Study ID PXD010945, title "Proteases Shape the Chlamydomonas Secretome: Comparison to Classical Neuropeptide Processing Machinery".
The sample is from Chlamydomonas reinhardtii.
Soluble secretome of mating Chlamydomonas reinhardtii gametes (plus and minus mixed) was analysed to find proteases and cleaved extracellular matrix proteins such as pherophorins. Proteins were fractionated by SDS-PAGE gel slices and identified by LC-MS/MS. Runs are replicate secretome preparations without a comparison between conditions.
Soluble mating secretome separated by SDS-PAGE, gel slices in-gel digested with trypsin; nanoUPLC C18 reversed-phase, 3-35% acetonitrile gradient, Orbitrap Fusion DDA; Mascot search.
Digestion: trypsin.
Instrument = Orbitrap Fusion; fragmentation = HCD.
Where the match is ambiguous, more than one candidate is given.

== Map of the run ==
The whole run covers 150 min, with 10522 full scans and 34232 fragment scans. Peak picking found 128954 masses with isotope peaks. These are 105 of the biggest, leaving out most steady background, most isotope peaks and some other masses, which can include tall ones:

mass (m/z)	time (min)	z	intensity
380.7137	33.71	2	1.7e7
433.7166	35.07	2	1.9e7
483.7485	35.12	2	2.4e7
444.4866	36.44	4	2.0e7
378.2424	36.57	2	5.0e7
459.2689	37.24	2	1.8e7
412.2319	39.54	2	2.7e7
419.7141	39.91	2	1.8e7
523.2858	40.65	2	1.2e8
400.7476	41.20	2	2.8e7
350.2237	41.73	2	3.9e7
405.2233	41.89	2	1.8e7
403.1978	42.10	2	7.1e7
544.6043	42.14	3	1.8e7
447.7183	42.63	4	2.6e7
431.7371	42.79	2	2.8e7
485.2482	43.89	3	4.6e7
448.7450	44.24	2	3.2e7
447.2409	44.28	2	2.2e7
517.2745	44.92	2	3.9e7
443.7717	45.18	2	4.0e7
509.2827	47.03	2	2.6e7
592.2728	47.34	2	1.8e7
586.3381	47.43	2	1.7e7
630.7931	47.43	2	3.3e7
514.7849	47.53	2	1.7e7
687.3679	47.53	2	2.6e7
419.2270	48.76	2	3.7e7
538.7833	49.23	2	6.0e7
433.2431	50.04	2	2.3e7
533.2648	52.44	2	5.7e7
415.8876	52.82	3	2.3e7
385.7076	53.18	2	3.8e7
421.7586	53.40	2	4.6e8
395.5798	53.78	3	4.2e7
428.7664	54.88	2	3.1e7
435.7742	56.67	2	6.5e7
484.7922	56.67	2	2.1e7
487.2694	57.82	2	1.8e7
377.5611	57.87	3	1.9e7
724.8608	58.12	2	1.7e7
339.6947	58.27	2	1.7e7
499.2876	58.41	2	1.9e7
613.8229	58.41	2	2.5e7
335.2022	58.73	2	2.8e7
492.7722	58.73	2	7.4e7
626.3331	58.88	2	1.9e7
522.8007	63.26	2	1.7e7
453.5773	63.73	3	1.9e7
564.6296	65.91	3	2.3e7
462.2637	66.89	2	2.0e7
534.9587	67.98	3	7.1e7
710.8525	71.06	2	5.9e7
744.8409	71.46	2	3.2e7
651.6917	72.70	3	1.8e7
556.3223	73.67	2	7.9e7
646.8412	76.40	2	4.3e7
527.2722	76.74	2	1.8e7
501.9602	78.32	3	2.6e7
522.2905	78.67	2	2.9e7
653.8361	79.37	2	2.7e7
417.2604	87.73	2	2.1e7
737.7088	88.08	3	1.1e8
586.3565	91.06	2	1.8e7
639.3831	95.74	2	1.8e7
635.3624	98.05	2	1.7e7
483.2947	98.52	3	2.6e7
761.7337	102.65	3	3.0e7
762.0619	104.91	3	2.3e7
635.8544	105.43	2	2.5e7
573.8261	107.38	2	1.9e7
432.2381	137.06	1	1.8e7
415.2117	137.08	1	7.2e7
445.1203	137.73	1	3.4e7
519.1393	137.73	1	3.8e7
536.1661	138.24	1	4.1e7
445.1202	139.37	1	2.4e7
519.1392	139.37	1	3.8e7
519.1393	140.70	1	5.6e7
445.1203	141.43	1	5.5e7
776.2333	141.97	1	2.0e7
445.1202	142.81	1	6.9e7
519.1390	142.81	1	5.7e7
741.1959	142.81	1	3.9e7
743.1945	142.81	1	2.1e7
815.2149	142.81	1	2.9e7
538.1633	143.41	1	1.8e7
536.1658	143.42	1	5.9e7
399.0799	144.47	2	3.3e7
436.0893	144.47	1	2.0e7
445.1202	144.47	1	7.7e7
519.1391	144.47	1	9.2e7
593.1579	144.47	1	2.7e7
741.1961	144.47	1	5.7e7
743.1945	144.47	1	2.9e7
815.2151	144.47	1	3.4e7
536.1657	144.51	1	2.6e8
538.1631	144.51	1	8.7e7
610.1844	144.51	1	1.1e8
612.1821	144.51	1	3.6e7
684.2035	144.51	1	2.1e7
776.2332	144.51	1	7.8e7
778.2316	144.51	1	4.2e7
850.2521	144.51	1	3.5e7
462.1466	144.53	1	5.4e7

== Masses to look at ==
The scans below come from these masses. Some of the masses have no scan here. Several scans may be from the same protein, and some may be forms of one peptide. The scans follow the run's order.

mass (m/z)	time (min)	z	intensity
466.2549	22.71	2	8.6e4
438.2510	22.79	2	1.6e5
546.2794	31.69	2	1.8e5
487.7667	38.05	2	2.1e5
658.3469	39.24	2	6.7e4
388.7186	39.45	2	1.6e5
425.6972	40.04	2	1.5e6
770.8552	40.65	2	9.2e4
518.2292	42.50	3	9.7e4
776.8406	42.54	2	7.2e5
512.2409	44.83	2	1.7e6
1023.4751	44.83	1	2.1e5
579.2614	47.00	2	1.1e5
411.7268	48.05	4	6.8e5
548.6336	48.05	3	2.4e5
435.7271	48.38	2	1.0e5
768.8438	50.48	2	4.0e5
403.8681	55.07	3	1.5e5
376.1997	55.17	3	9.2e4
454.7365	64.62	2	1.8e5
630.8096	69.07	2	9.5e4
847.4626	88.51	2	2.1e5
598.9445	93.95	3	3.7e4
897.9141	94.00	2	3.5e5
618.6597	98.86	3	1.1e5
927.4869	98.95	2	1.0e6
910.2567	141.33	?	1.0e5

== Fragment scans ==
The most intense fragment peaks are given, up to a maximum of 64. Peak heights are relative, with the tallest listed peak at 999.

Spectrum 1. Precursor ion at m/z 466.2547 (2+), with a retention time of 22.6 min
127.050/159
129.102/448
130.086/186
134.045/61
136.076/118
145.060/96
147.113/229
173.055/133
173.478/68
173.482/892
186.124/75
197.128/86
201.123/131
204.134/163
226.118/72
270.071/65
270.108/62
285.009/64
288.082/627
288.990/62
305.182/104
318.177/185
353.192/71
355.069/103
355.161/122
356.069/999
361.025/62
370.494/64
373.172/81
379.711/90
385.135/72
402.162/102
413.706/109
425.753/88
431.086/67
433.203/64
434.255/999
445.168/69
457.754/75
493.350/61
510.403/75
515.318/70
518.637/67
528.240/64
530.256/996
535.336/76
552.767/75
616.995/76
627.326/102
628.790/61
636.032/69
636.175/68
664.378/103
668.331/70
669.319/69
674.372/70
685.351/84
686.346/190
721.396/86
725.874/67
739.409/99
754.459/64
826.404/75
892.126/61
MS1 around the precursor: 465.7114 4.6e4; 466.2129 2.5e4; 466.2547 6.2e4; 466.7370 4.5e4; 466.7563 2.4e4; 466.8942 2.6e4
Rank 1: [Acetyl]-AM[Oxidation]RPITGK [high]
Protein: Uncharacterized protein (CHLRE_12g549852v5, A0A2K3D735)
Peak assignments:
127.050/159 ?
129.102/448 y(1)-H2O
130.086/186 y(1)-NH3
134.045/61 ?
136.076/118 ?
145.060/96 ?
147.113/229 y(1)
173.055/133 ?
173.478/68 ?
173.482/892 ?
186.124/75 y(2)-H2O
197.128/86 ?
201.123/131 y(4)-NH3(2+)
204.134/163 y(2)
226.118/72 ?
270.071/65 ?
270.108/62 ?
285.009/64 ?
288.082/627 ?
288.990/62 ?
305.182/104 y(3)
318.177/185 ?
353.192/71 b(3)-CH4SO
355.069/103 ?
355.161/122 ?
356.069/999 ?
361.025/62 ?
370.494/64 ?
373.172/81 ?
379.711/90 ?
385.135/72 ?
402.162/102 ?
413.706/109 ?
425.753/88 ?
431.086/67 ?
433.203/64 ?
434.255/999 parent-CH4SO(2+)
445.168/69 ?
457.754/75 ?
493.350/61 ?
510.403/75 ?
515.318/70 y(5)
518.637/67 ?
528.240/64 ?
530.256/996 ?
535.336/76 ?
552.767/75 ?
616.995/76 ?
627.326/102 b(5)
628.790/61 ?
636.032/69 ?
636.175/68 ?
664.378/103 b(6)-CH4SO
668.331/70 ?
669.319/69 ?
674.372/70 ?
685.351/84 ?
686.346/190 ?
721.396/86 b(7)-CH4SO
725.874/67 ?
739.409/99 ?
754.459/64 y(7)-CH4SO
826.404/75 ?
892.126/61 ?
Apparently also in the isolation window: GDDIPDGNK (2+), giving b(2) 173.06, b(3) 288.08, y(3) 318.18, y(4) 433.20, y(5) 530.26

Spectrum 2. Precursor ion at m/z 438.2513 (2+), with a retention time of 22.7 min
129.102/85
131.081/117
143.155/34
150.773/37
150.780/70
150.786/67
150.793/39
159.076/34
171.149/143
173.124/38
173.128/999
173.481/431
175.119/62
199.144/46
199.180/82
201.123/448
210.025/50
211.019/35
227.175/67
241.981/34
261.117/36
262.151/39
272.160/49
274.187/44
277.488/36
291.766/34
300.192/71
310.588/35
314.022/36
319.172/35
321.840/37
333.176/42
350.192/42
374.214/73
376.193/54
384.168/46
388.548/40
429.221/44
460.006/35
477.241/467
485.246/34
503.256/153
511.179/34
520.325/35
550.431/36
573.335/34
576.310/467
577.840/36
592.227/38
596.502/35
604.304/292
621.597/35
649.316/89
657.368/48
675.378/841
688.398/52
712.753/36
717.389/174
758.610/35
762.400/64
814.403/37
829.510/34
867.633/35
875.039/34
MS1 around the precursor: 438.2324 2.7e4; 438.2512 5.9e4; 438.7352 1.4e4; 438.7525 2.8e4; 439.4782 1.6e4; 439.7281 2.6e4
Rank 1: TVVVTGGSR [very high]
Protein: Uncharacterized protein (CHLRE_12g549852v5, A0A2K3D735)
Peak assignments:
129.102/85 ?
131.081/117 int(TG-CO)
143.155/34 ?
150.773/37 ?
150.780/70 ?
150.786/67 ?
150.793/39 ?
159.076/34 int(TG)
171.149/143 int(VV-CO)
173.124/38 ?
173.128/999 a(2)
173.481/431 ?
175.119/62 y(1)
199.144/46 int(VV)
199.180/82 ?
201.123/448 b(2)
210.025/50 ?
211.019/35 ?
227.175/67 ?
241.981/34 ?
261.117/36 ?
262.151/39 y(2)
272.160/49 ?
274.187/44 ?
277.488/36 ?
291.766/34 ?
300.192/71 b(3)
310.588/35 ?
314.022/36 ?
319.172/35 y(3)
321.840/37 ?
333.176/42 ?
350.192/42 ?
374.214/73 ?
376.193/54 y(4)
384.168/46 ?
388.548/40 ?
429.221/44 ?
460.006/35 ?
477.241/467 y(5)
485.246/34 ?
503.256/153 ?
511.179/34 ?
520.325/35 ?
550.431/36 ?
573.335/34 ?
576.310/467 y(6)
577.840/36 ?
592.227/38 ?
596.502/35 ?
604.304/292 ?
621.597/35 ?
649.316/89 ?
657.368/48 y(7)-H2O
675.378/841 y(7)
688.398/52 ?
712.753/36 ?
717.389/174 ?
758.610/35 ?
762.400/64 ?
814.403/37 ?
829.510/34 ?
867.633/35 ?
875.039/34 ?

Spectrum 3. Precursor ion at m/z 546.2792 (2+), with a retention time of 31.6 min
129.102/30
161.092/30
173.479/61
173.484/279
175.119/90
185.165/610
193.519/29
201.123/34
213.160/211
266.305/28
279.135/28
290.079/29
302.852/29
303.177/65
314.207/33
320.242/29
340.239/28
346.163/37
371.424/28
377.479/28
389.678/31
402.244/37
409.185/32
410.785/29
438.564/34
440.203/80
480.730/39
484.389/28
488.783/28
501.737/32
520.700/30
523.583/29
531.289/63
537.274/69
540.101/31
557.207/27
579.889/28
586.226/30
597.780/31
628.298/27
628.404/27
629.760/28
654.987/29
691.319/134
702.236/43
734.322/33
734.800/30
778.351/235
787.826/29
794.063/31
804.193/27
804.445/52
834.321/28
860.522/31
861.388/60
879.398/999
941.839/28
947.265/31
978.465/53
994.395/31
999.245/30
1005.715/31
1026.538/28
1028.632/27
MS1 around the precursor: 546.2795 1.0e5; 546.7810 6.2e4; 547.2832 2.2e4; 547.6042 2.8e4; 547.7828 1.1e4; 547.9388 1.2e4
Rank 1: LVTSC[Carbamidomethyl]EVQR [very high]
Protein: Ubiquitin thioesterase (CHLRE_10g441500v5, A8IIC5)
Peak assignments:
129.102/30 ?
161.092/30 ?
173.479/61 ?
173.484/279 ?
175.119/90 y(1)
185.165/610 a(2)
193.519/29 ?
201.123/34 int(VT)
213.160/211 b(2)
266.305/28 ?
279.135/28 ?
290.079/29 int(C[Carbamidomethyl]E)
302.852/29 ?
303.177/65 y(2)
314.207/33 b(3)
320.242/29 ?
340.239/28 ?
346.163/37 y(5)(2+)
371.424/28 ?
377.479/28 ?
389.678/31 y(6)(2+)
402.244/37 y(3)
409.185/32 ?
410.785/29 ?
438.564/34 ?
440.203/80 y(7)(2+)
480.730/39 y(8)-H2O(2+)
484.389/28 ?
488.783/28 ?
501.737/32 ?
520.700/30 ?
523.583/29 ?
531.289/63 y(4)
537.274/69 parent-H2O(2+)
540.101/31 ?
557.207/27 ?
579.889/28 ?
586.226/30 ?
597.780/31 ?
628.298/27 ?
628.404/27 ?
629.760/28 ?
654.987/29 ?
691.319/134 y(5)
702.236/43 ?
734.322/33 ?
734.800/30 ?
778.351/235 y(6)
787.826/29 ?
794.063/31 ?
804.193/27 ?
804.445/52 ?
834.321/28 ?
860.522/31 ?
861.388/60 y(7)-H2O
879.398/999 y(7)
941.839/28 ?
947.265/31 ?
978.465/53 y(8)
994.395/31 ?
999.245/30 ?
1005.715/31 ?
1026.538/28 ?
1028.632/27 ?

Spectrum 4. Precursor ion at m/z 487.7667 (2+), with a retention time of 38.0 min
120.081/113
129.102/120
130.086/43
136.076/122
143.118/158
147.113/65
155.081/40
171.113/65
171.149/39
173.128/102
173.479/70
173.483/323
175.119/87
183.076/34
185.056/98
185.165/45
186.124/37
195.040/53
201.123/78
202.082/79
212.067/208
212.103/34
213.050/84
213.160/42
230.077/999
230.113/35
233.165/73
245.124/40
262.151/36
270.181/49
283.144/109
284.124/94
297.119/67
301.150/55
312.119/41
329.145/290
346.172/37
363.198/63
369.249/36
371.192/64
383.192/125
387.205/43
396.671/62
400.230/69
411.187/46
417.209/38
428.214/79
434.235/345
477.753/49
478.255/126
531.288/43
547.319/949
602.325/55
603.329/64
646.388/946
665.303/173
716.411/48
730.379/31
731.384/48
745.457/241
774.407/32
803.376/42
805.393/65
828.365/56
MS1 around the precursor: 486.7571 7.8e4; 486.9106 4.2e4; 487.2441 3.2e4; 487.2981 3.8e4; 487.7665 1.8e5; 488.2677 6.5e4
Rank 1: DNVVIATSR [very high]
Protein: Uncharacterized protein (CHLRE_12g549852v5, A0A2K3D735)
Peak assignments:
120.081/113 ?
129.102/120 ?
130.086/43 ?
136.076/122 ?
143.118/158 ?
147.113/65 ?
155.081/40 ?
171.113/65 ?
171.149/39 ?
173.128/102 ?
173.479/70 ?
173.483/323 ?
175.119/87 y(1)
183.076/34 ?
185.056/98 ?
185.165/45 int(VI-CO)
186.124/37 ?
195.040/53 ?
201.123/78 ?
202.082/79 a(2)
212.067/208 b(2)-H2O
212.103/34 ?
213.050/84 b(2)-NH3
213.160/42 int(VI)
230.077/999 b(2)
230.113/35 ?
233.165/73 ?
245.124/40 y(2)-NH3
262.151/36 y(2)
270.181/49 ?
283.144/109 ?
284.124/94 ?
297.119/67 ?
301.150/55 a(3)
312.119/41 b(3)-NH3
329.145/290 b(3)
346.172/37 y(3)-NH3
363.198/63 y(3)
369.249/36 ?
371.192/64 ?
383.192/125 ?
387.205/43 ?
396.671/62 ?
400.230/69 ?
411.187/46 b(4)-NH3
417.209/38 y(4)-NH3
428.214/79 b(4)
434.235/345 y(4)
477.753/49 ?
478.255/126 ?
531.288/43 ?
547.319/949 y(5)
602.325/55 ?
603.329/64 ?
646.388/946 y(6)
665.303/173 ?
716.411/48 ?
730.379/31 ?
731.384/48 ?
745.457/241 y(7)
774.407/32 ?
803.376/42 ?
805.393/65 ?
828.365/56 ?

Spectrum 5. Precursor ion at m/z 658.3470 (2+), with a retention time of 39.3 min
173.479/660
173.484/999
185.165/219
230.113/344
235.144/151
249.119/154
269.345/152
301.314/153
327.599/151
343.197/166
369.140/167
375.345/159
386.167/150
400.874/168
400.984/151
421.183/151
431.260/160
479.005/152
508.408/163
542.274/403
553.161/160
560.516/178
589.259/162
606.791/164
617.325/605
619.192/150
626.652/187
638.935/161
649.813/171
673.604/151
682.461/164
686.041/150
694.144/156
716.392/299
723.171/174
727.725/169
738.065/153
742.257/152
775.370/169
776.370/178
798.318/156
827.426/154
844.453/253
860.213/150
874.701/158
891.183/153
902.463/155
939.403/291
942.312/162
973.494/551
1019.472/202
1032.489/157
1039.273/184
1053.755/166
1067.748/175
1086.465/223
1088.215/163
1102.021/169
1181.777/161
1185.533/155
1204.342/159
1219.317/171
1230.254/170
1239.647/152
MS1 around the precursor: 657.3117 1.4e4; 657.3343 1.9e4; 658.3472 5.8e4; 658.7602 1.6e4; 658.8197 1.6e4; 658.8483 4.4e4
Rank 1: ITQEQVDAANVK [high]
Protein: Amidase domain-containing protein (CHLRE_11g467630v5, A0A2K3D7H8)
Peak assignments:
173.479/660 ?
173.484/999 ?
185.165/219 ?
230.113/344 ?
235.144/151 ?
249.119/154 ?
269.345/152 ?
301.314/153 ?
327.599/151 ?
343.197/166 b(3)
369.140/167 ?
375.345/159 ?
386.167/150 ?
400.874/168 ?
400.984/151 ?
421.183/151 ?
431.260/160 y(4)
479.005/152 ?
508.408/163 ?
542.274/403 y(10)-H2O(2+)
553.161/160 ?
560.516/178 ?
589.259/162 ?
606.791/164 ?
617.325/605 y(6)
619.192/150 ?
626.652/187 ?
638.935/161 ?
649.813/171 ?
673.604/151 ?
682.461/164 ?
686.041/150 ?
694.144/156 ?
716.392/299 y(7)
723.171/174 ?
727.725/169 ?
738.065/153 ?
742.257/152 ?
775.370/169 ?
776.370/178 ?
798.318/156 ?
827.426/154 y(8)-NH3
844.453/253 y(8)
860.213/150 ?
874.701/158 ?
891.183/153 ?
902.463/155 ?
939.403/291 ?
942.312/162 ?
973.494/551 y(9)
1019.472/202 ?
1032.489/157 ?
1039.273/184 ?
1053.755/166 ?
1067.748/175 ?
1086.465/223 ?
1088.215/163 ?
1102.021/169 ?
1181.777/161 ?
1185.533/155 ?
1204.342/159 ?
1219.317/171 ?
1230.254/170 ?
1239.647/152 ?

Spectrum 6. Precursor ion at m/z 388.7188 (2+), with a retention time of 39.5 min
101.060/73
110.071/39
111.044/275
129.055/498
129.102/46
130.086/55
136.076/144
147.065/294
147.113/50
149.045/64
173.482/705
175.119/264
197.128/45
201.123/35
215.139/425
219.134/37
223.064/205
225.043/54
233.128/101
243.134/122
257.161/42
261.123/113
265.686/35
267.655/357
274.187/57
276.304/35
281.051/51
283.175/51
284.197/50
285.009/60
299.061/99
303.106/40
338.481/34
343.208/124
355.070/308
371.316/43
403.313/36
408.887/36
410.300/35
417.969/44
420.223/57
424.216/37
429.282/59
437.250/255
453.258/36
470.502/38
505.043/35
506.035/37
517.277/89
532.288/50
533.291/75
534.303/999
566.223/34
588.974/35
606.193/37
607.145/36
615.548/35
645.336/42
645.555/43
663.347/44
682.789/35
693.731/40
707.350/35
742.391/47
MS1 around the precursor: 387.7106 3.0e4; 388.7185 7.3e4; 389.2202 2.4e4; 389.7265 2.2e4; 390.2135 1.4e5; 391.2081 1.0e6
Rank 1: no peptide assigned

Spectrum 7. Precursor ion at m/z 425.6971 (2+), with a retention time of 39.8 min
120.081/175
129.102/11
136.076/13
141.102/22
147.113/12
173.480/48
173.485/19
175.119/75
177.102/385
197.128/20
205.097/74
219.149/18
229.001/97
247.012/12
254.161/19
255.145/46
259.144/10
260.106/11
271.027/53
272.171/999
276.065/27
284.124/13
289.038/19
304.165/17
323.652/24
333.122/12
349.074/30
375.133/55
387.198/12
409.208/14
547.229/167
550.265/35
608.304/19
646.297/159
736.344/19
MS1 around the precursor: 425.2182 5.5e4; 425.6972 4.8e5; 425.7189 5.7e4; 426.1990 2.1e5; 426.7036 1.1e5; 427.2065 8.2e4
Rank 1: GFVC[Carbamidomethyl]DPR [very high]
Protein: Aconitase/3-isopropylmalate dehydratase large subunit alpha/beta/alpha domain-containing protein (CHLRE_01g004500v5, A8JG03)
Peak assignments:
120.081/175 imm F
129.102/11 ?
136.076/13 ?
141.102/22 ?
147.113/12 ?
173.480/48 ?
173.485/19 ?
175.119/75 y(1)
177.102/385 a(2)
197.128/20 ?
205.097/74 b(2)
219.149/18 ?
229.001/97 ?
247.012/12 ?
254.161/19 y(2)-H2O
255.145/46 y(2)-NH3
259.144/10 ?
260.106/11 int(VC[Carbamidomethyl])
271.027/53 ?
272.171/999 y(2)
276.065/27 int(C[Carbamidomethyl]D)
284.124/13 ?
289.038/19 ?
304.165/17 b(3)
323.652/24 y(5)(2+)
333.122/12 ?
349.074/30 ?
375.133/55 int(VC[Carbamidomethyl]D)
387.198/12 y(3)
409.208/14 ?
547.229/167 y(4)
550.265/35 ?
608.304/19 ?
646.297/159 y(5)
736.344/19 ?

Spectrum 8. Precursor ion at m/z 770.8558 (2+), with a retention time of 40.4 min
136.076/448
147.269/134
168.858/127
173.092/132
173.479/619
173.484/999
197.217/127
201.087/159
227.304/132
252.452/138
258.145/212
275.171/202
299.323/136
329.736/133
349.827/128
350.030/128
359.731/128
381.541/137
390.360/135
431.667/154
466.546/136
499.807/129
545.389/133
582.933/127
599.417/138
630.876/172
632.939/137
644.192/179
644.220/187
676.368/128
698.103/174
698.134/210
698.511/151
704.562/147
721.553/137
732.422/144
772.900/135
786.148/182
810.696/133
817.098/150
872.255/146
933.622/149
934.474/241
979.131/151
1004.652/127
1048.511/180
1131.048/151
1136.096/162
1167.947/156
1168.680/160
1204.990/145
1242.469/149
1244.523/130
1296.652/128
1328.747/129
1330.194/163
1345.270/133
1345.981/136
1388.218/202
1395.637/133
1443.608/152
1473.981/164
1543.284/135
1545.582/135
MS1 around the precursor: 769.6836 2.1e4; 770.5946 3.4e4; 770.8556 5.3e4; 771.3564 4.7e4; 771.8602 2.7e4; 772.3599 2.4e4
Rank 1: AEYENGNQNFVQK [high]
Protein: Ubiquitin thioesterase (CHLRE_10g441500v5, A8IIC5)
Peak assignments:
136.076/448 imm Y
147.269/134 ?
168.858/127 ?
173.092/132 a(2)
173.479/619 ?
173.484/999 ?
197.217/127 ?
201.087/159 b(2)
227.304/132 ?
252.452/138 ?
258.145/212 y(2)-NH3
275.171/202 y(2)
299.323/136 ?
329.736/133 ?
349.827/128 ?
350.030/128 ?
359.731/128 ?
381.541/137 ?
390.360/135 ?
431.667/154 ?
466.546/136 ?
499.807/129 ?
545.389/133 ?
582.933/127 ?
599.417/138 ?
630.876/172 ?
632.939/137 ?
644.192/179 ?
644.220/187 ?
676.368/128 ?
698.103/174 ?
698.134/210 ?
698.511/151 ?
704.562/147 ?
721.553/137 ?
732.422/144 ?
772.900/135 ?
786.148/182 ?
810.696/133 ?
817.098/150 ?
872.255/146 ?
933.622/149 ?
934.474/241 y(8)
979.131/151 ?
1004.652/127 ?
1048.511/180 y(9)
1131.048/151 ?
1136.096/162 ?
1167.947/156 ?
1168.680/160 ?
1204.990/145 ?
1242.469/149 ?
1244.523/130 ?
1296.652/128 ?
1328.747/129 ?
1330.194/163 ?
1345.270/133 ?
1345.981/136 ?
1388.218/202 ?
1395.637/133 ?
1443.608/152 ?
1473.981/164 ?
1543.284/135 ?
1545.582/135 ?

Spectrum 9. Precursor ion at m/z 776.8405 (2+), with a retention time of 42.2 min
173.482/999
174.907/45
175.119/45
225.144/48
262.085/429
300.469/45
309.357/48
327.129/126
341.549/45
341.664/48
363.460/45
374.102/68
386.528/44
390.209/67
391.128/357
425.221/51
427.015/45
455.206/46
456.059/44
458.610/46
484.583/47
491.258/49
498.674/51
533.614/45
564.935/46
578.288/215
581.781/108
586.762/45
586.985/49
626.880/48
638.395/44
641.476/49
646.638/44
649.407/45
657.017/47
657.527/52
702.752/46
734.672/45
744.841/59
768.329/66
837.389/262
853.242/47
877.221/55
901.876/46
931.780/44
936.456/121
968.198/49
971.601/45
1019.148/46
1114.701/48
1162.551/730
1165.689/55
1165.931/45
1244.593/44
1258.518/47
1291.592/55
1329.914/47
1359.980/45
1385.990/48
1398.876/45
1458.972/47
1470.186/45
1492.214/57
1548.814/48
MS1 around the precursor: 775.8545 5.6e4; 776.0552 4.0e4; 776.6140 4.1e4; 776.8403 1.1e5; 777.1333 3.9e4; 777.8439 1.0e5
Rank 1: M[Oxidation]NEPEVC[Carbamidomethyl]VSTTNR [very high]
Protein: Aconitase/3-isopropylmalate dehydratase large subunit alpha/beta/alpha domain-containing protein (CHLRE_01g004500v5, A8JG03)
Peak assignments:
173.482/999 ?
174.907/45 ?
175.119/45 y(1)
225.144/48 ?
262.085/429 b(2)
300.469/45 ?
309.357/48 ?
327.129/126 b(3)-CH4SO
341.549/45 ?
341.664/48 ?
363.460/45 ?
374.102/68 b(3)-NH3
386.528/44 ?
390.209/67 y(3)
391.128/357 b(3)
425.221/51 ?
427.015/45 ?
455.206/46 ?
456.059/44 ?
458.610/46 ?
484.583/47 ?
491.258/49 y(4)
498.674/51 ?
533.614/45 ?
564.935/46 ?
578.288/215 y(5)
581.781/108 y(10)(2+)
586.762/45 ?
586.985/49 ?
626.880/48 ?
638.395/44 ?
641.476/49 ?
646.638/44 ?
649.407/45 ?
657.017/47 ?
657.527/52 ?
702.752/46 ?
734.672/45 ?
744.841/59 parent-CH4SO(2+)
768.329/66 parent-NH3(2+)
837.389/262 y(7)
853.242/47 ?
877.221/55 ?
901.876/46 ?
931.780/44 ?
936.456/121 y(8)
968.198/49 ?
971.601/45 ?
1019.148/46 ?
1114.701/48 ?
1162.551/730 y(10)
1165.689/55 ?
1165.931/45 ?
1244.593/44 ?
1258.518/47 ?
1291.592/55 y(11)
1329.914/47 ?
1359.980/45 ?
1385.990/48 ?
1398.876/45 ?
1458.972/47 ?
1470.186/45 ?
1492.214/57 ?
1548.814/48 ?

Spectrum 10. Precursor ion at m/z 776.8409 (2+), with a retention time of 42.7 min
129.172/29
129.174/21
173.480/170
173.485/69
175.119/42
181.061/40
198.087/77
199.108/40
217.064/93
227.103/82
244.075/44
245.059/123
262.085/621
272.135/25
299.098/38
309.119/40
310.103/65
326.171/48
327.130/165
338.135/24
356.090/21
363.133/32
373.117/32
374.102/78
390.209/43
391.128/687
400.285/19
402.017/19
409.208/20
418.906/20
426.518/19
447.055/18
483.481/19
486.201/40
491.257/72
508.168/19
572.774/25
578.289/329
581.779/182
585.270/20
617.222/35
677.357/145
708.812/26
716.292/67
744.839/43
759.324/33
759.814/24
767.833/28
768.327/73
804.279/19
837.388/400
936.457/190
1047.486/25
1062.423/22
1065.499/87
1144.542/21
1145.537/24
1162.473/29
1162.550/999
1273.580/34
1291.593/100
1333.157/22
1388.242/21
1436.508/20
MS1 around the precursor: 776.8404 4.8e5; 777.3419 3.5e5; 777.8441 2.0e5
Same precursor as scan 9 and at about the same time. The peaks in common include scan 9's y(3), y(4), y(5), y(7), y(8), y(10), y(10)(2+) and y(11).
Rank 1: M[Oxidation]NEPEVC[Carbamidomethyl]VSTTNR [very high]
Protein: Aconitase/3-isopropylmalate dehydratase large subunit alpha/beta/alpha domain-containing protein (CHLRE_01g004500v5, A8JG03)
Peak assignments:
129.172/29 ?
129.174/21 ?
173.480/170 ?
173.485/69 ?
175.119/42 y(1)
181.061/40 ?
198.087/77 b(2)-CH4SO
199.108/40 int(EP-CO)
217.064/93 ?
227.103/82 int(EP)
244.075/44 b(2)-H2O
245.059/123 b(2)-NH3
262.085/621 b(2)
272.135/25 y(2)-NH3
299.098/38 ?
309.119/40 ?
310.103/65 ?
326.171/48 int(PEV)
327.130/165 b(3)-CH4SO
338.135/24 ?
356.090/21 ?
363.133/32 a(3)
373.117/32 b(3)-H2O
374.102/78 b(3)-NH3
390.209/43 y(3)
391.128/687 b(3)
400.285/19 ?
402.017/19 ?
409.208/20 ?
418.906/20 ?
426.518/19 ?
447.055/18 ?
483.481/19 ?
486.201/40 int(PEVC[Carbamidomethyl])
491.257/72 y(4)
508.168/19 ?
572.774/25 y(10)-H2O(2+)
578.289/329 y(5)
581.779/182 y(10)(2+)
585.270/20 int(PEVC[Carbamidomethyl]V)
617.222/35 b(5)
677.357/145 y(6)
708.812/26 ?
716.292/67 b(6)
744.839/43 parent-CH4SO(2+)
759.324/33 ?
759.814/24 ?
767.833/28 parent-H2O(2+)
768.327/73 parent-NH3(2+)
804.279/19 ?
837.388/400 y(7)
936.457/190 y(8)
1047.486/25 y(9)-H2O
1062.423/22 b(9)
1065.499/87 y(9)
1144.542/21 y(10)-H2O
1145.537/24 y(10)-H2O M+1
1162.473/29 ?
1162.550/999 y(10)
1273.580/34 y(11)-H2O
1291.593/100 y(11)
1333.157/22 ?
1388.242/21 ?
1436.508/20 ?

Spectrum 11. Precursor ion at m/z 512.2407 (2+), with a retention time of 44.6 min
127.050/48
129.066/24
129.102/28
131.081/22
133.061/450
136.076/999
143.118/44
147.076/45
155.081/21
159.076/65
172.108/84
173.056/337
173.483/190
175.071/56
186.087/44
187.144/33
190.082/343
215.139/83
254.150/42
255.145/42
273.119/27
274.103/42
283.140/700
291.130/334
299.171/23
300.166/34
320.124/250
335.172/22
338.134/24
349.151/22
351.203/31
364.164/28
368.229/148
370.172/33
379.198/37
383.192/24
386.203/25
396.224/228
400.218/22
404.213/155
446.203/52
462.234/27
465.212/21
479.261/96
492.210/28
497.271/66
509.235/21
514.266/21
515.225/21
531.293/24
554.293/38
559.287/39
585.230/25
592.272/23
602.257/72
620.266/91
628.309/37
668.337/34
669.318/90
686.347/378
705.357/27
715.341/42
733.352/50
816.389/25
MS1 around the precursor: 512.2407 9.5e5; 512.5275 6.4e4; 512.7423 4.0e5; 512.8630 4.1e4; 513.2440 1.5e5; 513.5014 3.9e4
Rank 1: ASDQFAQEK [high]
Protein: Ubiquitin thioesterase (CHLRE_10g441500v5, A8IIC5)
Peak assignments:
127.050/48 ?
129.066/24 ?
129.102/28 y(1)-H2O
131.081/22 a(2)
133.061/450 ?
136.076/999 ?
143.118/44 ?
147.076/45 ?
155.081/21 ?
159.076/65 b(2)
172.108/84 ?
173.056/337 ?
173.483/190 ?
175.071/56 ?
186.087/44 ?
187.144/33 ?
190.082/343 ?
215.139/83 ?
254.150/42 ?
255.145/42 ?
273.119/27 ?
274.103/42 b(3)
283.140/700 ?
291.130/334 ?
299.171/23 ?
300.166/34 ?
320.124/250 ?
335.172/22 ?
338.134/24 ?
349.151/22 ?
351.203/31 ?
364.164/28 ?
368.229/148 ?
370.172/33 ?
379.198/37 ?
383.192/24 ?
386.203/25 y(3)-H2O
396.224/228 ?
400.218/22 ?
404.213/155 y(3)
446.203/52 ?
462.234/27 ?
465.212/21 ?
479.261/96 ?
492.210/28 ?
497.271/66 ?
509.235/21 ?
514.266/21 ?
515.225/21 ?
531.293/24 ?
554.293/38 ?
559.287/39 ?
585.230/25 ?
592.272/23 a(6)
602.257/72 b(6)-H2O
620.266/91 b(6)
628.309/37 ?
668.337/34 ?
669.318/90 ?
686.347/378 ?
705.357/27 ?
715.341/42 ?
733.352/50 y(6)-NH3
816.389/25 ?

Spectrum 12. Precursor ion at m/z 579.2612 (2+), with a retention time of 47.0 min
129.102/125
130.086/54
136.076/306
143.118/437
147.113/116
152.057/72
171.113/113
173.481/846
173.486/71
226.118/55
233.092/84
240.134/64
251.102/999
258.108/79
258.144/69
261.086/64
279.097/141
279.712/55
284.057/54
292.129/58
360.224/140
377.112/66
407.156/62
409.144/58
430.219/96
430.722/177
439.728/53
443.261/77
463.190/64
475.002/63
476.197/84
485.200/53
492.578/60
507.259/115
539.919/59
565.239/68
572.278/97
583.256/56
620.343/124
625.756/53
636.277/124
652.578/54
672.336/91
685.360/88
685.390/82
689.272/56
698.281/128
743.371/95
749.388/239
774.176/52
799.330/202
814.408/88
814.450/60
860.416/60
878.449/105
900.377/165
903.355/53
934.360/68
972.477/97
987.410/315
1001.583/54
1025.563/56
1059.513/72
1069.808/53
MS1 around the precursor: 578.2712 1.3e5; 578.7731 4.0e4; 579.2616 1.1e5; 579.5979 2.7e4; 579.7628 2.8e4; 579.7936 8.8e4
Rank 1: GLSTTDC[Carbamidomethyl]FEK [very high]
Protein: Thioredoxin domain-containing protein (CHLRE_13g585350v5, A0A2K3D0P5)
Peak assignments:
129.102/125 y(1)-H2O
130.086/54 y(1)-NH3
136.076/306 ?
143.118/437 a(2)
147.113/116 y(1)
152.057/72 ?
171.113/113 b(2)
173.481/846 ?
173.486/71 ?
226.118/55 ?
233.092/84 ?
240.134/64 b(3)-H2O
251.102/999 ?
258.108/79 ?
258.144/69 b(3)
261.086/64 ?
279.097/141 ?
279.712/55 ?
284.057/54 ?
292.129/58 ?
360.224/140 ?
377.112/66 int(TDC[Carbamidomethyl])
407.156/62 ?
409.144/58 ?
430.219/96 ?
430.722/177 ?
439.728/53 ?
443.261/77 ?
463.190/64 ?
475.002/63 ?
476.197/84 ?
485.200/53 y(8)-H2O(2+)
492.578/60 ?
507.259/115 ?
539.919/59 ?
565.239/68 y(4)-H2O
572.278/97 ?
583.256/56 y(4)
620.343/124 ?
625.756/53 ?
636.277/124 ?
652.578/54 ?
672.336/91 ?
685.360/88 ?
685.390/82 ?
689.272/56 ?
698.281/128 y(5)
743.371/95 ?
749.388/239 ?
774.176/52 ?
799.330/202 y(6)
814.408/88 ?
814.450/60 ?
860.416/60 ?
878.449/105 ?
900.377/165 y(7)
903.355/53 ?
934.360/68 ?
972.477/97 ?
987.410/315 y(8)
1001.583/54 ?
1025.563/56 ?
1059.513/72 ?
1069.808/53 ?
Apparently also in the isolation window: DYQELM[Oxidation]NVK (2+), giving b(2) 279.10, y(3) 360.22, b(3) 407.16, y(4) 507.26, y(5) 620.34, y(6) 749.39

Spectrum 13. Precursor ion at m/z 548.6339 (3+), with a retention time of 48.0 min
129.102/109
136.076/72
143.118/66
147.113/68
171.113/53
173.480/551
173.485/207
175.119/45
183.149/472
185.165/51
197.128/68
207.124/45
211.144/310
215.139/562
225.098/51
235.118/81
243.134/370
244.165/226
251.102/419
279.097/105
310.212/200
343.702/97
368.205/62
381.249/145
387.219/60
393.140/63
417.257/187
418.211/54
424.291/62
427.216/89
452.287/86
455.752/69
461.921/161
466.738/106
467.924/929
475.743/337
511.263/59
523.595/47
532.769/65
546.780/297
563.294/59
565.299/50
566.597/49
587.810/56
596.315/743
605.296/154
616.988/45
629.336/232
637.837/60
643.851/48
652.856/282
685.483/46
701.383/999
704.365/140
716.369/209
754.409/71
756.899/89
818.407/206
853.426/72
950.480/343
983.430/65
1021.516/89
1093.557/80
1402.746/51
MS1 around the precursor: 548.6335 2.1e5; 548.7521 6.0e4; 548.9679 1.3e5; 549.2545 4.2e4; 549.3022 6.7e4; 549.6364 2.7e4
Rank 1: LEPLVAAPHSPDNRK [very high]
Protein: Aconitase/3-isopropylmalate dehydratase large subunit alpha/beta/alpha domain-containing protein (CHLRE_01g004500v5, A8JG03)
Peak assignments:
129.102/109 y(1)-H2O
136.076/72 ?
143.118/66 int(VA-CO)
147.113/68 y(1)
171.113/53 int(VA)
173.480/551 ?
173.485/207 ?
175.119/45 ?
183.149/472 int(PL-CO)
185.165/51 ?
197.128/68 ?
207.124/45 int(PH-CO)
211.144/310 int(PL)
215.139/562 a(2)
225.098/51 int(HS)
235.118/81 int(PH)
243.134/370 b(2)
244.165/226 ?
251.102/419 ?
279.097/105 ?
310.212/200 int(PLV)
343.702/97 ?
368.205/62 ?
381.249/145 int(PLVA)
387.219/60 ?
393.140/63 ?
417.257/187 y(3)
418.211/54 y(7)-H2O(2+)
424.291/62 ?
427.216/89 y(7)(2+)
452.287/86 int(PLVAA)
455.752/69 ?
461.921/161 ?
466.738/106 y(8)-H2O(2+)
467.924/929 y(13)(3+)
475.743/337 y(8)(2+)
511.263/59 y(9)(2+)
523.595/47 ?
532.769/65 ?
546.780/297 y(10)(2+)
563.294/59 ?
565.299/50 ?
566.597/49 ?
587.810/56 ?
596.315/743 y(11)(2+)
605.296/154 ?
616.988/45 ?
629.336/232 y(5)
637.837/60 ?
643.851/48 y(12)-H2O(2+)
652.856/282 y(12)(2+)
685.483/46 ?
701.383/999 y(13)(2+)
704.365/140 ?
716.369/209 y(6)
754.409/71 ?
756.899/89 y(14)-H2O(2+)
818.407/206 ?
853.426/72 y(7)
950.480/343 y(8)
983.430/65 ?
1021.516/89 y(9)
1093.557/80 ?
1402.746/51 ?
Apparently also in the isolation window: DYNVDM[Oxidation]VPK (2+), giving y(2) 244.17, b(2) 279.10, b(3) 393.14, y(5) 605.30, y(6) 704.37, y(7) 818.41

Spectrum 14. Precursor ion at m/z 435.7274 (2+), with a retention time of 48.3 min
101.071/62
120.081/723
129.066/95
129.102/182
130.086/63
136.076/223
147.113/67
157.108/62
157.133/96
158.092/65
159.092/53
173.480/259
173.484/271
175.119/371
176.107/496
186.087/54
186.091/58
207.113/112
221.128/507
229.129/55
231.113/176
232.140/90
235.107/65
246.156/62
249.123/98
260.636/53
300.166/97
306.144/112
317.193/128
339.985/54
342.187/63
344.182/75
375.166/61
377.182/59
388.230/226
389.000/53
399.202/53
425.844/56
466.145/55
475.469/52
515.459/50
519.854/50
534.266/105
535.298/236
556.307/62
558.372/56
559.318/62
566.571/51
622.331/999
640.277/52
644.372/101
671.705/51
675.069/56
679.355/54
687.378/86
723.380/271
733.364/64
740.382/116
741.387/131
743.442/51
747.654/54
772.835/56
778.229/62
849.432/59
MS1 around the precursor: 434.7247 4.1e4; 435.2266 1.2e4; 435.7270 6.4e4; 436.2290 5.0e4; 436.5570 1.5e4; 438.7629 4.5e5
Rank 1: FTSFAAAR [very high]
Protein: Uncharacterized protein (CHLRE_17g697624v5, A0A2K3CNP3)
Peak assignments:
101.071/62 ?
120.081/723 imm F
129.066/95 ?
129.102/182 ?
130.086/63 ?
136.076/223 ?
147.113/67 ?
157.108/62 y(1)-H2O
157.133/96 ?
158.092/65 y(1)-NH3
159.092/53 ?
173.480/259 ?
173.484/271 ?
175.119/371 y(1)
176.107/496 ?
186.087/54 ?
186.091/58 ?
207.113/112 int(SF-CO)
221.128/507 a(2)
229.129/55 y(2)-NH3
231.113/176 b(2)-H2O
232.140/90 ?
235.107/65 int(SF)
246.156/62 y(2)
249.123/98 b(2)
260.636/53 ?
300.166/97 y(3)-NH3
306.144/112 int(SFA)
317.193/128 y(3)
339.985/54 ?
342.187/63 ?
344.182/75 ?
375.166/61 ?
377.182/59 int(SFAA)
388.230/226 y(4)
389.000/53 ?
399.202/53 ?
425.844/56 ?
466.145/55 ?
475.469/52 ?
515.459/50 ?
519.854/50 ?
534.266/105 ?
535.298/236 y(5)
556.307/62 ?
558.372/56 ?
559.318/62 ?
566.571/51 ?
622.331/999 y(6)
640.277/52 ?
644.372/101 ?
671.705/51 ?
675.069/56 ?
679.355/54 ?
687.378/86 ?
723.380/271 y(7)
733.364/64 ?
740.382/116 ?
741.387/131 ?
743.442/51 ?
747.654/54 ?
772.835/56 ?
778.229/62 ?
849.432/59 ?

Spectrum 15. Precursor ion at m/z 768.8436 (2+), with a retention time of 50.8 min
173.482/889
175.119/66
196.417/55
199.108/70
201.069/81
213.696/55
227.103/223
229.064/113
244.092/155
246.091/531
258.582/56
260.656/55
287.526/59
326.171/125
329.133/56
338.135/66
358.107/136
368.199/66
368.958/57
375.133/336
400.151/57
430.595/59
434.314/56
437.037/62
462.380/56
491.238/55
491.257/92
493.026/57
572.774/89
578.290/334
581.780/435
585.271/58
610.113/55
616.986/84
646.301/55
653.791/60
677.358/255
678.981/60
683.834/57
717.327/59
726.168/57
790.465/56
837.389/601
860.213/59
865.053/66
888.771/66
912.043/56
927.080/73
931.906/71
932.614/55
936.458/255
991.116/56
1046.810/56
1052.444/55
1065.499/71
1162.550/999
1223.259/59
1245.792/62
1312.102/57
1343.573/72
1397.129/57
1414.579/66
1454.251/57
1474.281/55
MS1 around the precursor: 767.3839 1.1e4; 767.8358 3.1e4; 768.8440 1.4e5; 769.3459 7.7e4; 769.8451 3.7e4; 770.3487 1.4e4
Compared with scan 9, this peptide measures about 15.99 Da lighter. The peaks in common include that scan's y(1), y(4), y(5), y(7), y(8), y(10) and y(10)(2+). Shifted by that mass: scan 9's b(2) to 246.09, b(3) to 375.13.
Rank 1: MNEPEVC[Carbamidomethyl]VSTTNR [very high]
Protein: Aconitase/3-isopropylmalate dehydratase large subunit alpha/beta/alpha domain-containing protein (CHLRE_01g004500v5, A8JG03)
Peak assignments:
173.482/889 ?
175.119/66 y(1)
196.417/55 ?
199.108/70 int(EP-CO)
201.069/81 ?
213.696/55 ?
227.103/223 int(EP)
229.064/113 b(2)-NH3
244.092/155 int(NE)
246.091/531 b(2)
258.582/56 ?
260.656/55 ?
287.526/59 ?
326.171/125 int(PEV)
329.133/56 ?
338.135/66 ?
358.107/136 b(3)-NH3
368.199/66 ?
368.958/57 ?
375.133/336 b(3)
400.151/57 ?
430.595/59 ?
434.314/56 ?
437.037/62 ?
462.380/56 ?
491.238/55 ?
491.257/92 y(4)
493.026/57 ?
572.774/89 y(10)-H2O(2+)
578.290/334 y(5)
581.780/435 y(10)(2+)
585.271/58 int(PEVC[Carbamidomethyl]V)
610.113/55 ?
616.986/84 ?
646.301/55 y(11)(2+)
653.791/60 ?
677.358/255 y(6)
678.981/60 ?
683.834/57 ?
717.327/59 ?
726.168/57 ?
790.465/56 ?
837.389/601 y(7)
860.213/59 ?
865.053/66 ?
888.771/66 ?
912.043/56 ?
927.080/73 ?
931.906/71 ?
932.614/55 ?
936.458/255 y(8)
991.116/56 ?
1046.810/56 ?
1052.444/55 ?
1065.499/71 y(9)
1162.550/999 y(10)
1223.259/59 ?
1245.792/62 ?
1312.102/57 ?
1343.573/72 ?
1397.129/57 ?
1414.579/66 ?
1454.251/57 ?
1474.281/55 ?

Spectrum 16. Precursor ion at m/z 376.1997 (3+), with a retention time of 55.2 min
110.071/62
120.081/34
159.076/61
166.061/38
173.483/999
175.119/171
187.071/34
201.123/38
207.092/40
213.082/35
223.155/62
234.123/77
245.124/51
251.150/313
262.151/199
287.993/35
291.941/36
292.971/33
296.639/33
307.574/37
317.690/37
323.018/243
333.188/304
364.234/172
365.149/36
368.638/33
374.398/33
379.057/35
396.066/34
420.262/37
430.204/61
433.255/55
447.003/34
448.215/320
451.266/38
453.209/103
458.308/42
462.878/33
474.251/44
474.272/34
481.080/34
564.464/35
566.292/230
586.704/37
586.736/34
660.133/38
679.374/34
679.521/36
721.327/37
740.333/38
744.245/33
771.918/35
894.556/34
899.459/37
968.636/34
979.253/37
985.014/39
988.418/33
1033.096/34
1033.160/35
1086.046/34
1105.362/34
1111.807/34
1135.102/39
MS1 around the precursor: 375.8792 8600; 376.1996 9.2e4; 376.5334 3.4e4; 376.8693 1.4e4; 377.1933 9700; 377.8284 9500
Rank 1: LHLSDLDASR [very high]
Protein: Uncharacterized protein (CHLRE_12g549852v5, A0A2K3D735)
Peak assignments:
110.071/62 imm H
120.081/34 ?
159.076/61 int(AS)
166.061/38 ?
173.483/999 ?
175.119/171 y(1)
187.071/34 int(DA)
201.123/38 int(LS)
207.092/40 ?
213.082/35 ?
223.155/62 a(2)
234.123/77 ?
245.124/51 y(2)-NH3
251.150/313 b(2)
262.151/199 y(2)
287.993/35 ?
291.941/36 ?
292.971/33 ?
296.639/33 ?
307.574/37 ?
317.690/37 ?
323.018/243 ?
333.188/304 y(3)
364.234/172 b(3)
365.149/36 ?
368.638/33 ?
374.398/33 ?
379.057/35 ?
396.066/34 ?
420.262/37 ?
430.204/61 y(4)-H2O
433.255/55 b(4)-H2O
447.003/34 ?
448.215/320 y(4)
451.266/38 b(4)
453.209/103 int(HLSD)
458.308/42 ?
462.878/33 ?
474.251/44 ?
474.272/34 ?
481.080/34 ?
564.464/35 ?
566.292/230 b(5)
586.704/37 ?
586.736/34 ?
660.133/38 ?
679.374/34 b(6)
679.521/36 ?
721.327/37 ?
740.333/38 ?
744.245/33 ?
771.918/35 ?
894.556/34 ?
899.459/37 ?
968.636/34 ?
979.253/37 ?
985.014/39 ?
988.418/33 ?
1033.096/34 ?
1033.160/35 ?
1086.046/34 ?
1105.362/34 ?
1111.807/34 ?
1135.102/39 ?

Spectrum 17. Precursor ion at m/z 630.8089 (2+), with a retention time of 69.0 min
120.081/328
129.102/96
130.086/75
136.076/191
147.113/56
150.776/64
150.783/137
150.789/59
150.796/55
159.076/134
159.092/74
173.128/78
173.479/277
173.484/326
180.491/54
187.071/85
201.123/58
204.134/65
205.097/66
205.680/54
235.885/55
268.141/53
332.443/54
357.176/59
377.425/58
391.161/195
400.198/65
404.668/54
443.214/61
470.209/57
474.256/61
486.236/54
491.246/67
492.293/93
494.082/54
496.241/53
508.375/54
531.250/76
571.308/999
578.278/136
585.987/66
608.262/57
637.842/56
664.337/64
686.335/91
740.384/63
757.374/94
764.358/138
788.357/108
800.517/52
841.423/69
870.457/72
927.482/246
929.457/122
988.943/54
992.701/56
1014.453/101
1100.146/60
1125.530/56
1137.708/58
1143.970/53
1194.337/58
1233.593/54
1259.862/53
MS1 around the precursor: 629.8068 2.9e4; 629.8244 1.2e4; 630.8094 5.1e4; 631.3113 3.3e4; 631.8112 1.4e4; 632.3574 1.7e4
Rank 1: DAFGLADPPTEK [very high]
Protein: Amidase domain-containing protein (CHLRE_11g467630v5, A0A2K3D7H8)
Peak assignments:
120.081/328 imm F
129.102/96 y(1)-H2O
130.086/75 y(1)-NH3
136.076/191 ?
147.113/56 y(1)
150.776/64 ?
150.783/137 ?
150.789/59 ?
150.796/55 ?
159.076/134 a(2)
159.092/74 ?
173.128/78 ?
173.479/277 ?
173.484/326 ?
180.491/54 ?
187.071/85 b(2)
201.123/58 ?
204.134/65 ?
205.097/66 ?
205.680/54 ?
235.885/55 ?
268.141/53 ?
332.443/54 ?
357.176/59 int(GLAD)
377.425/58 ?
391.161/195 b(4)
400.198/65 ?
404.668/54 ?
443.214/61 ?
470.209/57 ?
474.256/61 y(4)
486.236/54 b(5)-H2O
491.246/67 ?
492.293/93 ?
494.082/54 ?
496.241/53 ?
508.375/54 ?
531.250/76 ?
571.308/999 y(5)
578.278/136 ?
585.987/66 ?
608.262/57 ?
637.842/56 ?
664.337/64 ?
686.335/91 y(6)
740.384/63 ?
757.374/94 y(7)
764.358/138 ?
788.357/108 ?
800.517/52 ?
841.423/69 ?
870.457/72 y(8)
927.482/246 y(9)
929.457/122 ?
988.943/54 ?
992.701/56 ?
1014.453/101 ?
1100.146/60 ?
1125.530/56 ?
1137.708/58 ?
1143.970/53 ?
1194.337/58 ?
1233.593/54 ?
1259.862/53 ?
Apparently also in the isolation window: VHYETTGPEIWSATDGK (3+), giving y(2) 204.13, b(3) 400.20, y(5) 491.25, y(6) 578.28, y(7) 764.36, b(7) 788.36, b(9) 1014.45

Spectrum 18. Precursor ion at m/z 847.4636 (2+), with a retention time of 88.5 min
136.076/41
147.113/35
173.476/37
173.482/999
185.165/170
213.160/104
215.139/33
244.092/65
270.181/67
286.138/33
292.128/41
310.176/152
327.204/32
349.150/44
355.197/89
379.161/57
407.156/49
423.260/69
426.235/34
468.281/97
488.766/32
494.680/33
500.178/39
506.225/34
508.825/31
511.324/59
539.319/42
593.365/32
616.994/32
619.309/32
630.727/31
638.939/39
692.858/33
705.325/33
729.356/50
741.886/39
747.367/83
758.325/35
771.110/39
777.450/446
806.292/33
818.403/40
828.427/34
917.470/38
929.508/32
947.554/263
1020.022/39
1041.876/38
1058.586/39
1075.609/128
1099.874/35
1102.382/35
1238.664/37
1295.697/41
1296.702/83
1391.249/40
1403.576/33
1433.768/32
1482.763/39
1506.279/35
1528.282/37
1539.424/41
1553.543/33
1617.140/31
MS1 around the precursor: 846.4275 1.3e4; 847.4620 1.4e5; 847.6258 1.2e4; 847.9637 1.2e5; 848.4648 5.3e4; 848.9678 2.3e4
Rank 1: VLGEGYQVAPSGLIYK [very high]
Protein: Uncharacterized protein (CHLRE_13g577850v5, A0A2K3D068)
Peak assignments:
136.076/41 imm Y
147.113/35 y(1)
173.476/37 ?
173.482/999 ?
185.165/170 a(2)
213.160/104 b(2)
215.139/33 ?
244.092/65 int(GEG)
270.181/67 b(3)
286.138/33 ?
292.128/41 ?
310.176/152 y(2)
327.204/32 ?
349.150/44 int(GYQ)
355.197/89 int(VAPS)
379.161/57 ?
407.156/49 int(GEGY)
423.260/69 y(3)
426.235/34 ?
468.281/97 int(PSGLI)
488.766/32 ?
494.680/33 ?
500.178/39 ?
506.225/34 ?
508.825/31 ?
511.324/59 ?
539.319/42 ?
593.365/32 y(5)
616.994/32 ?
619.309/32 b(6)
630.727/31 ?
638.939/39 ?
692.858/33 ?
705.325/33 ?
729.356/50 b(7)-H2O
741.886/39 ?
747.367/83 b(7)
758.325/35 ?
771.110/39 ?
777.450/446 y(7)
806.292/33 ?
818.403/40 ?
828.427/34 b(8)-H2O
917.470/38 b(9)
929.508/32 ?
947.554/263 y(9)
1020.022/39 ?
1041.876/38 ?
1058.586/39 y(10)-NH3
1075.609/128 y(10)
1099.874/35 ?
1102.382/35 ?
1238.664/37 ?
1295.697/41 y(12)
1296.702/83 ?
1391.249/40 ?
1403.576/33 ?
1433.768/32 ?
1482.763/39 ?
1506.279/35 ?
1528.282/37 ?
1539.424/41 ?
1553.543/33 ?
1617.140/31 ?

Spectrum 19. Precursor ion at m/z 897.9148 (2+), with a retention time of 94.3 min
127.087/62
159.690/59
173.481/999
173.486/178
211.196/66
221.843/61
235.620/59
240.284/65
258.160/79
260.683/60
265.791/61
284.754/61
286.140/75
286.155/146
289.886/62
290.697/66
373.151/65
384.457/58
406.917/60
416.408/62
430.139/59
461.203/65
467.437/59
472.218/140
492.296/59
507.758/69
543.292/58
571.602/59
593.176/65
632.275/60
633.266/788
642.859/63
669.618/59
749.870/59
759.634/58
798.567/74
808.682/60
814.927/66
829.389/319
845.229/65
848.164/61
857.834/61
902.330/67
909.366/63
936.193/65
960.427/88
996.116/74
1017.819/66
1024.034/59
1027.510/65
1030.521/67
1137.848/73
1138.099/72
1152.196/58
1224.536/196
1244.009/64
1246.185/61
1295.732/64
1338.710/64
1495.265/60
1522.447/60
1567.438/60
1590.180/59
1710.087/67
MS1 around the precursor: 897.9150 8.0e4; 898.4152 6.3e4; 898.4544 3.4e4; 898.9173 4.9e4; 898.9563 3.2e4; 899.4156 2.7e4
Rank 1: VWADVYTMPVPGC[Carbamidomethyl]DGK [high]
Protein: Aconitase/3-isopropylmalate dehydratase large subunit alpha/beta/alpha domain-containing protein (CHLRE_01g004500v5, A8JG03)
Peak assignments:
127.087/62 ?
159.690/59 ?
173.481/999 ?
173.486/178 ?
211.196/66 ?
221.843/61 ?
235.620/59 ?
240.284/65 ?
258.160/79 a(2)
260.683/60 ?
265.791/61 ?
284.754/61 ?
286.140/75 int(ADV)
286.155/146 b(2)
289.886/62 ?
290.697/66 ?
373.151/65 int(WAD)
384.457/58 ?
406.917/60 ?
416.408/62 ?
430.139/59 int(PGC[Carbamidomethyl]D)
461.203/65 ?
467.437/59 ?
472.218/140 b(4)
492.296/59 ?
507.758/69 ?
543.292/58 ?
571.602/59 ?
593.176/65 ?
632.275/60 ?
633.266/788 y(6)
642.859/63 ?
669.618/59 ?
749.870/59 ?
759.634/58 ?
798.567/74 ?
808.682/60 ?
814.927/66 ?
829.389/319 y(8)
845.229/65 ?
848.164/61 ?
857.834/61 ?
902.330/67 ?
909.366/63 ?
936.193/65 ?
960.427/88 y(9)
996.116/74 ?
1017.819/66 ?
1024.034/59 ?
1027.510/65 ?
1030.521/67 ?
1137.848/73 ?
1138.099/72 ?
1152.196/58 ?
1224.536/196 y(11)
1244.009/64 ?
1246.185/61 ?
1295.732/64 ?
1338.710/64 ?
1495.265/60 ?
1522.447/60 ?
1567.438/60 ?
1590.180/59 ?
1710.087/67 ?

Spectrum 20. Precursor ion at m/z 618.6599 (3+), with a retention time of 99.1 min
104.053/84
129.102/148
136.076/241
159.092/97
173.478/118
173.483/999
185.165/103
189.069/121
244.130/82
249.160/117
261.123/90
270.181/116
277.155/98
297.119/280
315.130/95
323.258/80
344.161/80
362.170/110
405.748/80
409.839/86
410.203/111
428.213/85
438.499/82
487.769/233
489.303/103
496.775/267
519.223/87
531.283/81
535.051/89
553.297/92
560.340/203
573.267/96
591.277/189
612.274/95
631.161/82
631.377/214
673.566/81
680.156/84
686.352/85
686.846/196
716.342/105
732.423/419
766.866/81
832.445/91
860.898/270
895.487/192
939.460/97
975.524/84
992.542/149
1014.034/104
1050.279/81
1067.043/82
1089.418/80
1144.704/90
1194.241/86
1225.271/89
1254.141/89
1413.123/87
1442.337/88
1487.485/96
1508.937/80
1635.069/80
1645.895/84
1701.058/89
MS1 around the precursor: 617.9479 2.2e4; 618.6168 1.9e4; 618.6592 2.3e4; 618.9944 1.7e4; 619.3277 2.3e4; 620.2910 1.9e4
Rank 1: EGQIYLASPYTAAASALK [very high]
Protein: Aconitase/3-isopropylmalate dehydratase large subunit alpha/beta/alpha domain-containing protein (CHLRE_01g004500v5, A8JG03)
Peak assignments:
104.053/84 ?
129.102/148 y(1)-H2O
136.076/241 imm Y
159.092/97 ?
173.478/118 ?
173.483/999 ?
185.165/103 ?
189.069/121 ?
244.130/82 int(TAA)
249.160/117 ?
261.123/90 ?
270.181/116 ?
277.155/98 ?
297.119/280 b(3)-H2O
315.130/95 b(3)
323.258/80 ?
344.161/80 int(PYT-H2O)
362.170/110 int(PYT)
405.748/80 ?
409.839/86 ?
410.203/111 b(4)-H2O
428.213/85 b(4)
438.499/82 ?
487.769/233 y(10)-H2O(2+)
489.303/103 y(5)
496.775/267 y(10)(2+)
519.223/87 ?
531.283/81 y(11)-H2O(2+)
535.051/89 ?
553.297/92 ?
560.340/203 y(6)
573.267/96 b(5)-H2O
591.277/189 b(5)
612.274/95 ?
631.161/82 ?
631.377/214 y(7)
673.566/81 ?
680.156/84 ?
686.352/85 b(6)-H2O
686.846/196 ?
716.342/105 ?
732.423/419 y(8)
766.866/81 ?
832.445/91 ?
860.898/270 ?
895.487/192 y(9)
939.460/97 ?
975.524/84 ?
992.542/149 y(10)
1014.034/104 ?
1050.279/81 ?
1067.043/82 ?
1089.418/80 ?
1144.704/90 ?
1194.241/86 ?
1225.271/89 ?
1254.141/89 ?
1413.123/87 ?
1442.337/88 ?
1487.485/96 ?
1508.937/80 ?
1635.069/80 ?
1645.895/84 ?
1701.058/89 ?

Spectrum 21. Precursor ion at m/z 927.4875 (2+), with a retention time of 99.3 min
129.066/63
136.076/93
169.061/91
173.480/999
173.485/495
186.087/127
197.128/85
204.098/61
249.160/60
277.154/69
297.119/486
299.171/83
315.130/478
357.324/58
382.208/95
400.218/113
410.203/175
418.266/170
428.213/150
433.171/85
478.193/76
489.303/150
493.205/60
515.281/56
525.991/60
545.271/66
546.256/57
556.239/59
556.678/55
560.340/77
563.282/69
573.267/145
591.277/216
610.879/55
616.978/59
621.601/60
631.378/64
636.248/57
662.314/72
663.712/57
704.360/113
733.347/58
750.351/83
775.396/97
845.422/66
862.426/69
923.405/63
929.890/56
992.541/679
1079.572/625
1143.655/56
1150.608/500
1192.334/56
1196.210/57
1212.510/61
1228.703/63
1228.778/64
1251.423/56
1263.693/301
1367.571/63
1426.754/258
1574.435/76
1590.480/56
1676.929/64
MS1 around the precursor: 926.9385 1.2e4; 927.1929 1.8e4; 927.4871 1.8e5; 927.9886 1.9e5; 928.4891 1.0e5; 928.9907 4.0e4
The same neutral mass as scan 20, at another charge and at about the same time. Shared peaks include scan 20's b(3), b(4), b(5), y(5), y(6), y(7) and y(10).
Rank 1: EGQIYLASPYTAAASALK [very high]
Protein: Aconitase/3-isopropylmalate dehydratase large subunit alpha/beta/alpha domain-containing protein (CHLRE_01g004500v5, A8JG03)
Peak assignments:
129.066/63 ?
136.076/93 imm Y
169.061/91 b(2)-H2O
173.480/999 ?
173.485/495 ?
186.087/127 int(GQ)
197.128/85 ?
204.098/61 ?
249.160/60 int(IY-CO)
277.154/69 int(IY)
297.119/486 b(3)-H2O
299.171/83 int(GQI)
315.130/478 b(3)
357.324/58 ?
382.208/95 ?
400.218/113 a(4)
410.203/175 b(4)-H2O
418.266/170 y(4)
428.213/150 b(4)
433.171/85 ?
478.193/76 ?
489.303/150 y(5)
493.205/60 ?
515.281/56 ?
525.991/60 ?
545.271/66 ?
546.256/57 ?
556.239/59 ?
556.678/55 ?
560.340/77 y(6)
563.282/69 a(5)
573.267/145 b(5)-H2O
591.277/216 b(5)
610.879/55 ?
616.978/59 ?
621.601/60 ?
631.378/64 y(7)
636.248/57 ?
662.314/72 ?
663.712/57 ?
704.360/113 b(6)
733.347/58 ?
750.351/83 ?
775.396/97 b(7)
845.422/66 ?
862.426/69 b(8)
923.405/63 ?
929.890/56 ?
992.541/679 y(10)
1079.572/625 y(11)
1143.655/56 ?
1150.608/500 y(12)
1192.334/56 ?
1196.210/57 ?
1212.510/61 ?
1228.703/63 ?
1228.778/64 ?
1251.423/56 ?
1263.693/301 y(13)
1367.571/63 ?
1426.754/258 y(14)
1574.435/76 ?
1590.480/56 ?
1676.929/64 ?

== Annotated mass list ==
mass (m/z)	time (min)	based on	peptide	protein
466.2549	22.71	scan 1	[Acetyl]-AM[Oxidation]RPITGK	Uncharacterized protein (A0A2K3D735)
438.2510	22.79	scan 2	TVVVTGGSR	Uncharacterized protein (A0A2K3D735)
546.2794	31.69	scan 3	LVTSC[Carbamidomethyl]EVQR	Ubiquitin thioesterase (A8IIC5)
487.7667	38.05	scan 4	DNVVIATSR	Uncharacterized protein (A0A2K3D735)
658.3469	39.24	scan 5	ITQEQVDAANVK	Amidase domain-containing protein (A0A2K3D7H8)
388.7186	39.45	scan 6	unassigned	-
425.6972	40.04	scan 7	GFVC[Carbamidomethyl]DPR	Aconitase/3-isopropylmalate dehydratase large subunit alpha/beta/alpha domain-containing protein (A8JG03)
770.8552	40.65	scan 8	AEYENGNQNFVQK	Ubiquitin thioesterase (A8IIC5)
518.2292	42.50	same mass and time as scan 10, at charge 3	M[Oxidation]NEPEVC[Carbamidomethyl]VSTTNR	Aconitase/3-isopropylmalate dehydratase large subunit alpha/beta/alpha domain-containing protein (A8JG03)
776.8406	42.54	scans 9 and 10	M[Oxidation]NEPEVC[Carbamidomethyl]VSTTNR	Aconitase/3-isopropylmalate dehydratase large subunit alpha/beta/alpha domain-containing protein (A8JG03)
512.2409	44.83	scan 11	ASDQFAQEK	Ubiquitin thioesterase (A8IIC5)
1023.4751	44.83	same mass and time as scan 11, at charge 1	ASDQFAQEK	Ubiquitin thioesterase (A8IIC5)
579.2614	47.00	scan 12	GLSTTDC[Carbamidomethyl]FEK	Thioredoxin domain-containing protein (A0A2K3D0P5)
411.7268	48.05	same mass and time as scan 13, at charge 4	LEPLVAAPHSPDNRK	Aconitase/3-isopropylmalate dehydratase large subunit alpha/beta/alpha domain-containing protein (A8JG03)
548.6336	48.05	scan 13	LEPLVAAPHSPDNRK	Aconitase/3-isopropylmalate dehydratase large subunit alpha/beta/alpha domain-containing protein (A8JG03)
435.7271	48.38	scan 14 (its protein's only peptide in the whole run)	FTSFAAAR	Uncharacterized protein (A0A2K3CNP3) (rests on one peptide)
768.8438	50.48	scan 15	MNEPEVC[Carbamidomethyl]VSTTNR	Aconitase/3-isopropylmalate dehydratase large subunit alpha/beta/alpha domain-containing protein (A8JG03)
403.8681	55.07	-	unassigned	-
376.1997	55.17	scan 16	LHLSDLDASR	Uncharacterized protein (A0A2K3D735)
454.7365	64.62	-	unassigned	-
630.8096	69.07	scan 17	DAFGLADPPTEK	Amidase domain-containing protein (A0A2K3D7H8)
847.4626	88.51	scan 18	VLGEGYQVAPSGLIYK	Uncharacterized protein (A0A2K3D068)
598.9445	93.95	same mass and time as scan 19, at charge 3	VWADVYTMPVPGC[Carbamidomethyl]DGK	Aconitase/3-isopropylmalate dehydratase large subunit alpha/beta/alpha domain-containing protein (A8JG03)
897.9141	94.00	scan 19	VWADVYTMPVPGC[Carbamidomethyl]DGK	Aconitase/3-isopropylmalate dehydratase large subunit alpha/beta/alpha domain-containing protein (A8JG03)
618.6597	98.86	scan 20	EGQIYLASPYTAAASALK	Aconitase/3-isopropylmalate dehydratase large subunit alpha/beta/alpha domain-containing protein (A8JG03)
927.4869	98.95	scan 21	EGQIYLASPYTAAASALK	Aconitase/3-isopropylmalate dehydratase large subunit alpha/beta/alpha domain-containing protein (A8JG03)
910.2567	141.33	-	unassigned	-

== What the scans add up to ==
- Scans 1, 2, 4 and 16: 4 peptides of Uncharacterized protein (CHLRE_12g549852v5, A0A2K3D735). These scans cover residues 2-18, 32-40 and 60-69 of its 263 residues.
- Scans 3, 8 and 11: 3 peptides of Ubiquitin thioesterase (CHLRE_10g441500v5, A8IIC5). These scans cover residues 55-67, 150-158 and 178-186 of its 296 residues.
- Scans 5 and 17: 2 peptides of Amidase domain-containing protein (CHLRE_11g467630v5, A0A2K3D7H8). These scans cover residues 325-336 and 417-428 of its 540 residues.
- Scans 7, 9, 10, 13, 15, 19, 20 and 21: 5 peptides of Aconitase/3-isopropylmalate dehydratase large subunit alpha/beta/alpha domain-containing protein (CHLRE_01g004500v5, A8JG03). These scans cover residues 323-337, 390-405, 438-450 and 460-484 of its 487 residues.